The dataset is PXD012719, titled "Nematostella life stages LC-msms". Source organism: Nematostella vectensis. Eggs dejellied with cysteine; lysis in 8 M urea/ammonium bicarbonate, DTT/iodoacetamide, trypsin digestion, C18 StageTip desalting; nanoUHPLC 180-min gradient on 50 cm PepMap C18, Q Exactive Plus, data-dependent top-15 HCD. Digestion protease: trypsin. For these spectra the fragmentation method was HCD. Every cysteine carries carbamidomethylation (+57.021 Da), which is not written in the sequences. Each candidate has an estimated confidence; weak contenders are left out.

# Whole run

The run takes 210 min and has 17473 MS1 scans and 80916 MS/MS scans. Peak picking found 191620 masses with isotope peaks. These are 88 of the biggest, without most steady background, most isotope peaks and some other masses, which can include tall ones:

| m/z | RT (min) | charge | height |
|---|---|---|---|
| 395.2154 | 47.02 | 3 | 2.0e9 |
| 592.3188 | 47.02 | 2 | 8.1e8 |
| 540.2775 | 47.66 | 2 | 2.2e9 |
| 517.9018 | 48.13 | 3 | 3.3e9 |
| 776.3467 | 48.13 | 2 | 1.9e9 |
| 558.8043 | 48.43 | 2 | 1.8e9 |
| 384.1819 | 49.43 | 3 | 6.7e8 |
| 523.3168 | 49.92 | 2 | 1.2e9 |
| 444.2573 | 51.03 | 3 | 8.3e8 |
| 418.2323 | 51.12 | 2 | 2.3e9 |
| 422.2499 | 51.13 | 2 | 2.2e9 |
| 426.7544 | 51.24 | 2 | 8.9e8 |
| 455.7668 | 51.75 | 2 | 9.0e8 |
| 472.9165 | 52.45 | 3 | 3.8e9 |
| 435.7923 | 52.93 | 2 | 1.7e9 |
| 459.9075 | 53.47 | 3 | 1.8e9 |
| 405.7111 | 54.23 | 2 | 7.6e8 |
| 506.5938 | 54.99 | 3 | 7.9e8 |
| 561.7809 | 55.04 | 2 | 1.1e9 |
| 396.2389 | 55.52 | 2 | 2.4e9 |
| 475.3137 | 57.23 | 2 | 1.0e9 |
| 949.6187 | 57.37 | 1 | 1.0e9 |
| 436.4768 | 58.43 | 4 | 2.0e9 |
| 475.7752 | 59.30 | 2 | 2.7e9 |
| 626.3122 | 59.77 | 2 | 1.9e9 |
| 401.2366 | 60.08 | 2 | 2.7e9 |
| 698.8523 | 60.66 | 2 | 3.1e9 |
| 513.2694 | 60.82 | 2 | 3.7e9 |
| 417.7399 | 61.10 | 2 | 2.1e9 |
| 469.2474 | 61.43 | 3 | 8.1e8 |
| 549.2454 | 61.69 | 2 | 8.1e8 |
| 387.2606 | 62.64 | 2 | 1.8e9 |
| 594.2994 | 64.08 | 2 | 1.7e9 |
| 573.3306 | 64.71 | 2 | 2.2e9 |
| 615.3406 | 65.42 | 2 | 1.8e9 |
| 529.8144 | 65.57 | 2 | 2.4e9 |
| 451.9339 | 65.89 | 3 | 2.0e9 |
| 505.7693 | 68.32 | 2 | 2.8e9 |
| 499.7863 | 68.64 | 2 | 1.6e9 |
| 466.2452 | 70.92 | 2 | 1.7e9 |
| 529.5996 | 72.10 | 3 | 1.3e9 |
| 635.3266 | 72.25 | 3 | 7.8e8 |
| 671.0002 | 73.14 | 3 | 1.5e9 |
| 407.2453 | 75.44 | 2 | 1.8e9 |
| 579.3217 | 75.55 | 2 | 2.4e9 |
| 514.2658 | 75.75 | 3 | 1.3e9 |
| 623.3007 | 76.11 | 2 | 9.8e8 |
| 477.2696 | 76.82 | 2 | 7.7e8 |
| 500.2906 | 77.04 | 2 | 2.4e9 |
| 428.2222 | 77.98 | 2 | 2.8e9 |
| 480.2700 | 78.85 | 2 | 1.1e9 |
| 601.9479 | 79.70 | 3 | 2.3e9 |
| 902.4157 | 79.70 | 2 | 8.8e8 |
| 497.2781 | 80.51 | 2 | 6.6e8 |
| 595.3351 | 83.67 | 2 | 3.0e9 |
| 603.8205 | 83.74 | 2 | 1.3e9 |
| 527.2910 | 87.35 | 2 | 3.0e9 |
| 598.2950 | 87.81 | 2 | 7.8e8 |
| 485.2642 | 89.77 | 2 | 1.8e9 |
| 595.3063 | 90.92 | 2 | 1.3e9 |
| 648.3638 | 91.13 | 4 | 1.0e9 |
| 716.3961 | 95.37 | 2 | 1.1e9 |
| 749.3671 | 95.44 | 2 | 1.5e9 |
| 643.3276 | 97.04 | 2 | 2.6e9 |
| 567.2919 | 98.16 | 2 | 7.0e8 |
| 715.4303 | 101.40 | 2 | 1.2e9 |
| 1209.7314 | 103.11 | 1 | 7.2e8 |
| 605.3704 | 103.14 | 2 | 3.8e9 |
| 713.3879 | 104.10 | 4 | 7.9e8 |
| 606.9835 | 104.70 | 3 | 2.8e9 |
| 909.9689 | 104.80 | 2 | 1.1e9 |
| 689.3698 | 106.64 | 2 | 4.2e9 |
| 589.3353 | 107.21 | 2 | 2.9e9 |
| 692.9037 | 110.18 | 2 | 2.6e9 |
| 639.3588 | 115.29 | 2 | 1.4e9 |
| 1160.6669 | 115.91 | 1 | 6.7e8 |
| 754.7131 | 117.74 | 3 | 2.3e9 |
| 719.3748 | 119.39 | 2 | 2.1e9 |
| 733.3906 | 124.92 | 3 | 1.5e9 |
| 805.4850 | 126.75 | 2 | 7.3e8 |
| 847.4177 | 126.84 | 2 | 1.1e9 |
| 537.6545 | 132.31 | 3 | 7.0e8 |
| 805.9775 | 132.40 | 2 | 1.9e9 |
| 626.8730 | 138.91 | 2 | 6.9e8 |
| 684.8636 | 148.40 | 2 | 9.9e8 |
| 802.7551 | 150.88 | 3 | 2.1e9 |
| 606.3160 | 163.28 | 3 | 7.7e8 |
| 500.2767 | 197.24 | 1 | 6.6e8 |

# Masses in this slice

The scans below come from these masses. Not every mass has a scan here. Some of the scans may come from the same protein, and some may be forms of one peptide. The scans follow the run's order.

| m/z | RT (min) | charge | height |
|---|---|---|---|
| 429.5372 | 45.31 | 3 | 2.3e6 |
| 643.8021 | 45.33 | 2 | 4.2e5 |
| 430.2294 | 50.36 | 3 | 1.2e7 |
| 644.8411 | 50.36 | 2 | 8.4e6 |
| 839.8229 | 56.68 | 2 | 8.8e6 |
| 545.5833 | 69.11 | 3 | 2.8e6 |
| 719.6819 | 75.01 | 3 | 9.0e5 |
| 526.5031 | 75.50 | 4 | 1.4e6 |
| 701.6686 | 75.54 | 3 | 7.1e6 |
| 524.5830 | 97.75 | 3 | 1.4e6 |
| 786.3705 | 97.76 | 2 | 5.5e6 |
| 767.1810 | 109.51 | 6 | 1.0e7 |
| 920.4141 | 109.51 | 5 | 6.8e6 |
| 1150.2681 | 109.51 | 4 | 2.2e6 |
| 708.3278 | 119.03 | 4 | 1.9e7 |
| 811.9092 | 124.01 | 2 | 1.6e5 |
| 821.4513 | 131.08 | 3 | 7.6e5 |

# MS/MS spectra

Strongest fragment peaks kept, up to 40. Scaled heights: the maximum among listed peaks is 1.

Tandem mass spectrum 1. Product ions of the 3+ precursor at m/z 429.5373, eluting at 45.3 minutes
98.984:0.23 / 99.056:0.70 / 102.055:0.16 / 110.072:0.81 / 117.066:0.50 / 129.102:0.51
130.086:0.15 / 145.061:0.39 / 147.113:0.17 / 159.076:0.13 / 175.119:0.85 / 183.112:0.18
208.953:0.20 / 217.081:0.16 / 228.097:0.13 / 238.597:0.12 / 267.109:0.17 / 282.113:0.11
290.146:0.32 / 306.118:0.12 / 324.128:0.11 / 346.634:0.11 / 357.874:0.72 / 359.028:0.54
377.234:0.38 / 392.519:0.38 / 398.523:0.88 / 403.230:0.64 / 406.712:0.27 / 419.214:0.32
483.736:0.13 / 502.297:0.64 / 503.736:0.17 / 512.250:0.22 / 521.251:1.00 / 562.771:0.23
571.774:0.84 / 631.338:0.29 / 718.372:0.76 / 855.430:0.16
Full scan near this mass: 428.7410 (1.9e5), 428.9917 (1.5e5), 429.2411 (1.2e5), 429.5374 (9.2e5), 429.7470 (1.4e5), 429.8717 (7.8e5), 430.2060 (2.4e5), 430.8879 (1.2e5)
Explained peaks:
m/z 175.119: y1
m/z 290.146: y2
m/z 403.230: y3
m/z 502.297: y4
m/z 631.338: y5
m/z 718.372: y6
m/z 855.430: y7
m/z 521.251: y9 2+
m/z 571.774: y10 2+
m/z 145.061: b2
m/z 419.214: y7-H2O 2+
m/z 483.736: y8-H2O 2+
m/z 512.250: y9-H2O 2+
m/z 562.771: y10-H2O 2+
m/z 228.097: b3-H2O
m/z 117.066: a2
m/z 159.076: internal TG
m/z 217.081: internal SE
m/z 267.109: internal EH
m/z 306.118: internal GEH-H2O
m/z 324.128: internal GEH
m/z 102.055: E immonium
m/z 110.072: H immonium
Candidate peptides:
  GSTGEHSEVIDR (99%)
From: Arginine kinase 1 (NEMVEDRAFT_v1g79604, A7RER2)

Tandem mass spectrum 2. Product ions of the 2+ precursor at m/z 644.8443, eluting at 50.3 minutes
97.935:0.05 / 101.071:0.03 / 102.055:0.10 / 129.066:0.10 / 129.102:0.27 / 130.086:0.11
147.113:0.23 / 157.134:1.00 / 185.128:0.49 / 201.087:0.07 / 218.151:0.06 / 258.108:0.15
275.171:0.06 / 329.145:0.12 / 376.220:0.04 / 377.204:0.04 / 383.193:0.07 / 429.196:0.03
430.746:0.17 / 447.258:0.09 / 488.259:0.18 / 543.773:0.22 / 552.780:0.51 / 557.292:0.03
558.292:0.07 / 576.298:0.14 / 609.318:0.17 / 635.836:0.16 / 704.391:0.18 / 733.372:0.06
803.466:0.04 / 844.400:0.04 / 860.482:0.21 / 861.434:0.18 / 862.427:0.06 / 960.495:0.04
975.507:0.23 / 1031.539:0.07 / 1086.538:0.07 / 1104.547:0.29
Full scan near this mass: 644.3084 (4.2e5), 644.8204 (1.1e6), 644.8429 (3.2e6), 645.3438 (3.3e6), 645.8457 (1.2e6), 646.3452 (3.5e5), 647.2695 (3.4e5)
Explained peaks:
m/z 147.113: y1
m/z 218.151: y2
m/z 275.171: y3
m/z 376.220: y4
m/z 447.258: y5
m/z 576.298: y6
m/z 704.391: y7
m/z 803.466: y8
m/z 860.482: y9
m/z 430.746: y9 2+
m/z 975.507: y10
m/z 488.259: y10 2+
m/z 1104.547: y11
m/z 552.780: y11 2+
m/z 609.318: y12 2+
m/z 185.128: b2
m/z 429.196: b4
m/z 129.102: y1-H2O
m/z 130.086: y1-NH3
m/z 558.292: y6-H2O
m/z 1086.538: y11-H2O
m/z 543.773: y11-H2O 2+
m/z 157.134: a2
m/z 635.836: precursor-H2O 2+
m/z 101.071: internal GA-CO
m/z 129.066: internal GA
m/z 201.087: internal EA
m/z 102.055: E immonium
Candidate peptides:
  AIEDGVKEATGAK (90%)
From: Arginine kinase 1 (NEMVEDRAFT_v1g79604, A7RER2)

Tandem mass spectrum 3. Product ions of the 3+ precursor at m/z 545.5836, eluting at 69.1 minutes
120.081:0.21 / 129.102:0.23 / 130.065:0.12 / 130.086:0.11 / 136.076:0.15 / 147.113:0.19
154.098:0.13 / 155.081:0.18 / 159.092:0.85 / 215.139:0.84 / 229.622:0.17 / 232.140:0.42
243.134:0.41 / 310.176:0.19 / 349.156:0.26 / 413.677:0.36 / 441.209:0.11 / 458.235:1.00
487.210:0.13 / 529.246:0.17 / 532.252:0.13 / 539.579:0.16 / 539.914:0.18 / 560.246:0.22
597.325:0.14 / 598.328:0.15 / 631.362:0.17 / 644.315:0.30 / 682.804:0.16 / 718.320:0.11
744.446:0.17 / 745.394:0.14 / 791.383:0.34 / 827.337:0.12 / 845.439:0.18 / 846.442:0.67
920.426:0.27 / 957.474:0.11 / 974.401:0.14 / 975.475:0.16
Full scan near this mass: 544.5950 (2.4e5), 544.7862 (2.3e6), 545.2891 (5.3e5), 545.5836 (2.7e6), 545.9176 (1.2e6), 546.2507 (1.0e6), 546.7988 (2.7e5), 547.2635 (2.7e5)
Explained peaks:
m/z 232.140: y2
m/z 458.235: y4
m/z 229.622: y4 2+
m/z 644.315: y5
m/z 791.383: y6
m/z 920.426: y7
m/z 529.246: y8 2+
m/z 682.804: y11 2+
m/z 718.320: y12 2+
m/z 441.209: y4-NH3
m/z 560.246: b6-H2O
m/z 349.156: b7-H2O 2+
m/z 827.337: b8-NH3
m/z 413.677: b8-H2O 2+
m/z 974.401: b9-NH3
m/z 487.210: b9-H2O 2+
m/z 539.579: precursor-H2O 3+
m/z 120.081: F immonium
m/z 136.076: Y immonium
m/z 159.092: W immonium
m/z 539.914: precursor-H2O 3+ M+1
Candidate peptides:
  QAASGYHEFWPEGR (99%)
From: Arginine kinase 1 (NEMVEDRAFT_v1g79604, A7RER2)

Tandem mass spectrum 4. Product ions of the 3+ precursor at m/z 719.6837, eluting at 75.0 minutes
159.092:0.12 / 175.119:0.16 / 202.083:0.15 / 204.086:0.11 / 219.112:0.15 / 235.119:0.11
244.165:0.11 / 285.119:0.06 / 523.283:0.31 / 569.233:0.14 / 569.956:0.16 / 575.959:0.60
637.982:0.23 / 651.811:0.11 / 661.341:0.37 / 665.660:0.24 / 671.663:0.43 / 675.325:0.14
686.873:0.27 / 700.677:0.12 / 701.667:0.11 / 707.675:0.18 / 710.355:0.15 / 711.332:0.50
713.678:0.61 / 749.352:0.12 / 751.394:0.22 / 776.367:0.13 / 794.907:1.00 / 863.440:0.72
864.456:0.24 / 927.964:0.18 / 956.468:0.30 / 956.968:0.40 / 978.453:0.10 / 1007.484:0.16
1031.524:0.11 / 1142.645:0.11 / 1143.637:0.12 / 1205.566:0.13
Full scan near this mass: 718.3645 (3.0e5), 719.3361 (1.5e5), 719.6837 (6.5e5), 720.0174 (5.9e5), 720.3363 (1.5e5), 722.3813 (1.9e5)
Explained peaks:
m/z 175.119: y1
m/z 661.341: y5
m/z 776.367: y6
m/z 523.283: y8 2+
m/z 686.873: y11 2+
m/z 751.394: y12 2+
m/z 794.907: y13 2+
m/z 863.440: y14 2+
m/z 927.964: y15 2+
m/z 956.468: y16 2+
m/z 637.982: y16 3+
m/z 671.663: y17 3+
m/z 700.677: y18 3+
m/z 569.233: b6
m/z 285.119: b6 2+
m/z 713.678: precursor-H2O 3+
m/z 202.083: internal SN
m/z 159.092: W immonium
m/z 956.968: y16 2+ M+1
Candidate peptides:
  GSTGEHSEVIDRIDVSNWR (99%)
From: Arginine kinase 1 (NEMVEDRAFT_v1g79604, A7RER2)

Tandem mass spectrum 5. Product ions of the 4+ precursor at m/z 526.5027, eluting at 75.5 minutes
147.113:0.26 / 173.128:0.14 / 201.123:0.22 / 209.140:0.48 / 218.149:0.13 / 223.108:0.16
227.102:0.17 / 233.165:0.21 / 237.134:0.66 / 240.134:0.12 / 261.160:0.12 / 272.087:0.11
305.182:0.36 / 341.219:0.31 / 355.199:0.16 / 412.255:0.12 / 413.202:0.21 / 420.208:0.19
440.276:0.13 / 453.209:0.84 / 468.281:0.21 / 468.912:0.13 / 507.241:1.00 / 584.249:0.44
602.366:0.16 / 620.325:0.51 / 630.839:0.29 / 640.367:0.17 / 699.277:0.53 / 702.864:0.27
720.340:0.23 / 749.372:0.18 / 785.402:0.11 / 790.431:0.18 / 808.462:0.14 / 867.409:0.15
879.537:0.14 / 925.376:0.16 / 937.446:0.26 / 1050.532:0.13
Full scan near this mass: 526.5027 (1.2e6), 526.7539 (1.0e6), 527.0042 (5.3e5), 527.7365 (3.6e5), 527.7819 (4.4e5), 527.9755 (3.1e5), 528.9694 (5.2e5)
Explained peaks:
m/z 147.113: y1
m/z 218.149: y2
m/z 305.182: y3
m/z 420.208: y4
m/z 507.241: y5
m/z 620.325: y6
m/z 749.372: y7
m/z 937.446: y9
m/z 1050.532: y10
m/z 702.864: y13 2+
m/z 468.912: y13 3+
m/z 237.134: b2
m/z 453.209: b4
m/z 584.249: b5
m/z 699.277: b6
m/z 925.376: b8
m/z 201.123: y2-NH3
m/z 209.140: a2
m/z 227.102: internal PE
m/z 355.199: internal PEK
m/z 468.281: internal PEKI
Candidate peptides:
  HVTDMDPEKISTELSDSAK (99%)
From: Arginine kinase 1 (NEMVEDRAFT_v1g79604, A7RER2)

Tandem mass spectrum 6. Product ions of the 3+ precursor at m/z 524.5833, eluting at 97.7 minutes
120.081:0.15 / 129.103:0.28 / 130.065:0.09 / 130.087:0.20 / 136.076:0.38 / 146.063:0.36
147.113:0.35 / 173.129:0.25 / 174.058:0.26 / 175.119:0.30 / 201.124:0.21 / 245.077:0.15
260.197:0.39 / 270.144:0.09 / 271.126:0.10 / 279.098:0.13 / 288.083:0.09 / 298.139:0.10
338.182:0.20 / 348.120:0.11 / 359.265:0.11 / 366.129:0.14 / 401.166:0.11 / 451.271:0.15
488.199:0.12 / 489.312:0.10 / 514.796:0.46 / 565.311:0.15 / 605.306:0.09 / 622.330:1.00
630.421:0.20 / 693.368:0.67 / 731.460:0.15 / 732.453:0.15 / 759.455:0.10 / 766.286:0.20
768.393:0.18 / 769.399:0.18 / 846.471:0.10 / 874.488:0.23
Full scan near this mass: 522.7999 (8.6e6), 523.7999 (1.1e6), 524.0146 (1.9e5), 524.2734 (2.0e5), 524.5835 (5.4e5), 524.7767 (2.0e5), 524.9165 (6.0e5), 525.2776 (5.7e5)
Explained peaks:
m/z 175.119: y1
m/z 338.182: y2
m/z 451.271: y3
m/z 565.311: y4
m/z 622.330: y5
m/z 693.368: y6
m/z 279.098: b2
m/z 366.129: b3
m/z 766.286: b7
m/z 605.306: y5-NH3
m/z 348.120: b3-H2O
m/z 288.083: internal GDD
m/z 401.166: internal LGDD
m/z 136.076: Y immonium
Candidate peptides:
  YDSLGDDLAGNLYR (99%)
From: Arginine kinase 1 (NEMVEDRAFT_v1g79604, A7RER2)

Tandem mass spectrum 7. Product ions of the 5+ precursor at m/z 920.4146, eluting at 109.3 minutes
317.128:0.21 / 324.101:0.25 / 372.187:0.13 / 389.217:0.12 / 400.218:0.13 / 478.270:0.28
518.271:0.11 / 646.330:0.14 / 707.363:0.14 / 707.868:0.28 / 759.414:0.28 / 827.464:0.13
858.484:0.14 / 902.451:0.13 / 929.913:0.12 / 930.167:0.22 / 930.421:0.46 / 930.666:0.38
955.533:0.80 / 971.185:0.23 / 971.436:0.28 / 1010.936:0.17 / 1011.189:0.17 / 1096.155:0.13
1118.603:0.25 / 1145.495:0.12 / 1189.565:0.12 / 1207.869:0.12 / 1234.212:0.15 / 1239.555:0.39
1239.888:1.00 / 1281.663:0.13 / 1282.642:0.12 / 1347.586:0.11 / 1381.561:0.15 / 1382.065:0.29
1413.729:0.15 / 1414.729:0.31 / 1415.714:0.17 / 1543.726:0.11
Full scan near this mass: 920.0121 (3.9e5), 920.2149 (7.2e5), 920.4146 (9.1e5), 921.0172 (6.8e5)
Explained peaks:
m/z 518.271: y4
m/z 646.330: y5
m/z 759.414: y6
m/z 858.484: y7
m/z 955.533: y8
m/z 478.270: y8 2+
m/z 1118.603: y9
m/z 1281.663: y10
m/z 1239.555: y31 3+
m/z 400.218: b4
m/z 317.128: internal GVC
m/z 372.187: internal NTGV
m/z 1239.888: y31 3+ M+1
Candidate peptides:
  AINTGVCYPTSFMGCHAGDKESYDDFKDFYYPVIQAYHK at M+3 (55%)
  anything else (45%)
From: Arginine kinase 1 (NEMVEDRAFT_v1g79604, A7RER2), if the peptide is right

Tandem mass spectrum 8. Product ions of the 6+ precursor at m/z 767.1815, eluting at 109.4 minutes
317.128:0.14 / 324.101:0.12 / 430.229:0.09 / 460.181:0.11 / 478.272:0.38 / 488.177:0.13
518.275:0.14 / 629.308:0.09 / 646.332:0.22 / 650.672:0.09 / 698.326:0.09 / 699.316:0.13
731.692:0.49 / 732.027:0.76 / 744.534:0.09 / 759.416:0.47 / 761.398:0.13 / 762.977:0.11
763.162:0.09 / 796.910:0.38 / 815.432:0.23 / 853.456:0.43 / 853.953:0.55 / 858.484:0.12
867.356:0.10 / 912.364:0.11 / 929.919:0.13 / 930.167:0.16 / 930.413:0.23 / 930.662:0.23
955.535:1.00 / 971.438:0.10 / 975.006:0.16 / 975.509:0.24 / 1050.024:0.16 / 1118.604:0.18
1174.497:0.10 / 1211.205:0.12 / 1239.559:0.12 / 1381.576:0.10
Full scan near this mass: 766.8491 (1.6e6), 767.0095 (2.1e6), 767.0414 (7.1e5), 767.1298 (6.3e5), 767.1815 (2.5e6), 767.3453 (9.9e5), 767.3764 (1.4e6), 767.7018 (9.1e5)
Explained peaks:
m/z 518.275: y4
m/z 646.332: y5
m/z 759.416: y6
m/z 858.484: y7
m/z 955.535: y8
m/z 478.272: y8 2+
m/z 1118.604: y9
m/z 1239.559: y31 3+
m/z 629.308: y5-NH3
m/z 698.326: b7-H2O
m/z 699.316: b7-NH3
m/z 317.128: internal GVC
Candidate peptides:
  AINTGVCYPTSFMGCHAGDKESYDDFKDFYYPVIQAYHK at M+3 (60%)
  anything else (40%)
From: Arginine kinase 1 (NEMVEDRAFT_v1g79604, A7RER2), if the peptide is right

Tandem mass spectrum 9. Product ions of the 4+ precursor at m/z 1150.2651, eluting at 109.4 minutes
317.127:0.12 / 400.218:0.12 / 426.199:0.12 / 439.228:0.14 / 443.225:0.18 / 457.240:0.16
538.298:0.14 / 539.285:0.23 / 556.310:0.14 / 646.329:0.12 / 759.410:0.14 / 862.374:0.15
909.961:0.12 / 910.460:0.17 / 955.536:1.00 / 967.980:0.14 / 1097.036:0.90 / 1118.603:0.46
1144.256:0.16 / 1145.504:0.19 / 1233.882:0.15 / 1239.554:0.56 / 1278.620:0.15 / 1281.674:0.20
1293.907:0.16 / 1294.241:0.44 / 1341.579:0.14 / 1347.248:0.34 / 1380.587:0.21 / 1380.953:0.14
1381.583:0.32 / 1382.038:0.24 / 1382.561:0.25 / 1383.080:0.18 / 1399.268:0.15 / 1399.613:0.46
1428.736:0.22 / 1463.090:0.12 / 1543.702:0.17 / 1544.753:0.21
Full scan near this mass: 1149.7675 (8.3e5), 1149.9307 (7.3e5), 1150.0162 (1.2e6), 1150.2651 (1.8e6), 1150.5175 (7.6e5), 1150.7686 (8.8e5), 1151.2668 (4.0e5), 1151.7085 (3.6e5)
Explained peaks:
m/z 646.329: y5
m/z 759.410: y6
m/z 955.536: y8
m/z 1118.603: y9
m/z 1281.674: y10
m/z 1428.736: y11
m/z 909.961: y14 2+
m/z 1278.620: y20 2+
m/z 1239.554: y31 3+
m/z 1293.907: y32 3+
m/z 1347.248: y33 3+
m/z 1399.268: y35 3+
m/z 400.218: b4
m/z 457.240: b5
m/z 556.310: b6
m/z 439.228: b5-H2O
m/z 538.298: b6-H2O
m/z 539.285: b6-NH3
m/z 862.374: b8-NH3
m/z 317.127: internal GVC
m/z 910.460: y14 2+ M+1
m/z 1294.241: y32 3+ M+1
m/z 1399.613: y35 3+ M+1
Candidate peptides:
  AINTGVCYPTSFMGCHAGDKESYDDFKDFYYPVIQAYHK at M+3 (90%)
From: Arginine kinase 1 (NEMVEDRAFT_v1g79604, A7RER2)

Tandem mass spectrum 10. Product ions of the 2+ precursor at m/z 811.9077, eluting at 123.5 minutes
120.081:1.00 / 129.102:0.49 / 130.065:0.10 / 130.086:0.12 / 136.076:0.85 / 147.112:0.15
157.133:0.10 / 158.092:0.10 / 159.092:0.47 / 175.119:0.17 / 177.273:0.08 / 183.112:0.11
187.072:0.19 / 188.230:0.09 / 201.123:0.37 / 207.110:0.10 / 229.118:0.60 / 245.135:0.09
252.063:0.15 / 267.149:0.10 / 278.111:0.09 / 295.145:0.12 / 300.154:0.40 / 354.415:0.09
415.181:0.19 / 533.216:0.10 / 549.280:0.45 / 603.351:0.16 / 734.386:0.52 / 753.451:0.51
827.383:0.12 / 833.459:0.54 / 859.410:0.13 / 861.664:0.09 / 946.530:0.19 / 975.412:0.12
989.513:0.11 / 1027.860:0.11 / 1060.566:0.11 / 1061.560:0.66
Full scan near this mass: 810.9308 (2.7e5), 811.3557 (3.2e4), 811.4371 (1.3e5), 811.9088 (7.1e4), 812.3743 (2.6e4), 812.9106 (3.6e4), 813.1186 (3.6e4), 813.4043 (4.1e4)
Explained peaks:
m/z 147.112: y1
m/z 603.351: y6
m/z 734.386: y7
m/z 833.459: y8
m/z 946.530: y9
m/z 1061.560: y10
m/z 187.072: b2
m/z 300.154: b3
m/z 415.181: b4
m/z 129.102: y1-H2O
m/z 130.086: y1-NH3
m/z 201.123: y2-NH3
m/z 229.118: internal DL
m/z 120.081: F immonium
Candidate peptides:
  ADLDFDLVMNASLAK (99%)
From: Arginine kinase 1 (NEMVEDRAFT_v1g79604, A7RER2)

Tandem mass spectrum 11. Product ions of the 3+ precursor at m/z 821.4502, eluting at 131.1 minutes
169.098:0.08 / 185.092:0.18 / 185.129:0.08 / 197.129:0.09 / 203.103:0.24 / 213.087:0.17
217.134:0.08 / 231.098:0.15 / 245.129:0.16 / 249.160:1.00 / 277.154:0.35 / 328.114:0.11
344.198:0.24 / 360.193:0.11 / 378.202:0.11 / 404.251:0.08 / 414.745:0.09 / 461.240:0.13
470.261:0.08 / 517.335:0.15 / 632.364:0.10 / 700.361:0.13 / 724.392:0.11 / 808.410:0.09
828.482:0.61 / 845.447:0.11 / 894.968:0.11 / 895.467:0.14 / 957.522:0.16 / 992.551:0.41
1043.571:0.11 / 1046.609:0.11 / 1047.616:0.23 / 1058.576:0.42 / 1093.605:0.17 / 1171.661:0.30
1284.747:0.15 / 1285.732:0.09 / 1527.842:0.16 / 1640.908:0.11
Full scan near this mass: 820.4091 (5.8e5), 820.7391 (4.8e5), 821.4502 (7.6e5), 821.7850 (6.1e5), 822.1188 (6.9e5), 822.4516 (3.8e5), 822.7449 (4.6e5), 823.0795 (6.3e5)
Explained peaks:
m/z 404.251: y3
m/z 517.335: y4
m/z 632.364: y5
m/z 828.482: y7
m/z 414.745: y7 2+
m/z 957.522: y8
m/z 1058.576: y9
m/z 1171.661: y10
m/z 1284.747: y11
m/z 1527.842: y13
m/z 1640.908: y14
m/z 992.551: y17 2+
m/z 1093.605: y19 2+
m/z 277.154: b2
m/z 378.202: b3
m/z 470.261: y8-H2O 2+
m/z 360.193: b3-H2O
m/z 461.240: b4-H2O
m/z 249.160: a2
m/z 185.092: internal TT-H2O
m/z 197.129: internal PV
m/z 203.103: internal TT
m/z 213.087: internal TE-H2O
m/z 217.134: internal PF-CO
m/z 231.098: internal TE
m/z 245.129: internal PF
m/z 344.198: internal PFV
Candidate peptides:
  YLTTPFVLNELLTEPVDLKEK (99%)
From: Gasdermin pore forming domain-containing protein (NEMVEDRAFT_v1g248453, A7T146)

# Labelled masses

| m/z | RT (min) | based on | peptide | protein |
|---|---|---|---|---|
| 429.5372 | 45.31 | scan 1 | GSTGEHSEVIDR | Arginine kinase 1 (A7RER2) |
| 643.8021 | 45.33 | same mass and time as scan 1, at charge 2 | GSTGEHSEVIDR | Arginine kinase 1 (A7RER2) |
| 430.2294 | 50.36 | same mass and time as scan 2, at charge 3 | AIEDGVKEATGAK | Arginine kinase 1 (A7RER2) |
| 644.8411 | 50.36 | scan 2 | AIEDGVKEATGAK | Arginine kinase 1 (A7RER2) |
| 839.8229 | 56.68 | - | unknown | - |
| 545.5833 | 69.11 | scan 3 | QAASGYHEFWPEGR | Arginine kinase 1 (A7RER2) |
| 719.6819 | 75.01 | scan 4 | GSTGEHSEVIDRIDVSNWR | Arginine kinase 1 (A7RER2) |
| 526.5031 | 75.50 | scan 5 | HVTDMDPEKISTELSDSAK | Arginine kinase 1 (A7RER2) |
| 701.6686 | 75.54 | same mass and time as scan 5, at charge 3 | HVTDMDPEKISTELSDSAK | Arginine kinase 1 (A7RER2) |
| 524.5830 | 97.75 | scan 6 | YDSLGDDLAGNLYR | Arginine kinase 1 (A7RER2) |
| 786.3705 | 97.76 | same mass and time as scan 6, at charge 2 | YDSLGDDLAGNLYR | Arginine kinase 1 (A7RER2) |
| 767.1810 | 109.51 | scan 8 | AINTGVCYPTSFMGCHAGDKESYDDFKDFYYPVIQAYHK at M+3 (uncertain) | Arginine kinase 1 (A7RER2), if the peptide is right |
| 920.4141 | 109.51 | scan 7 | AINTGVCYPTSFMGCHAGDKESYDDFKDFYYPVIQAYHK at M+3 (uncertain) | Arginine kinase 1 (A7RER2), if the peptide is right |
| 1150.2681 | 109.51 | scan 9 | AINTGVCYPTSFMGCHAGDKESYDDFKDFYYPVIQAYHK at M+3 | Arginine kinase 1 (A7RER2) |
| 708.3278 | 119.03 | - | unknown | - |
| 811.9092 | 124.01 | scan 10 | ADLDFDLVMNASLAK | Arginine kinase 1 (A7RER2) |
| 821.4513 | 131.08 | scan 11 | YLTTPFVLNELLTEPVDLKEK | Gasdermin pore forming domain-containing protein (A7T146) |

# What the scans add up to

- Scans 1, 2, 3, 4, 5, 6, 9 and 10: 8 peptides of Arginine kinase 1 (NEMVEDRAFT_v1g79604, A7RER2). These scans cover residues 14-28, 76-114, 123-141, 180-193, 219-232, 276-288 and 344-362 of its 396 residues. Scans 7 and 8 may belong here too.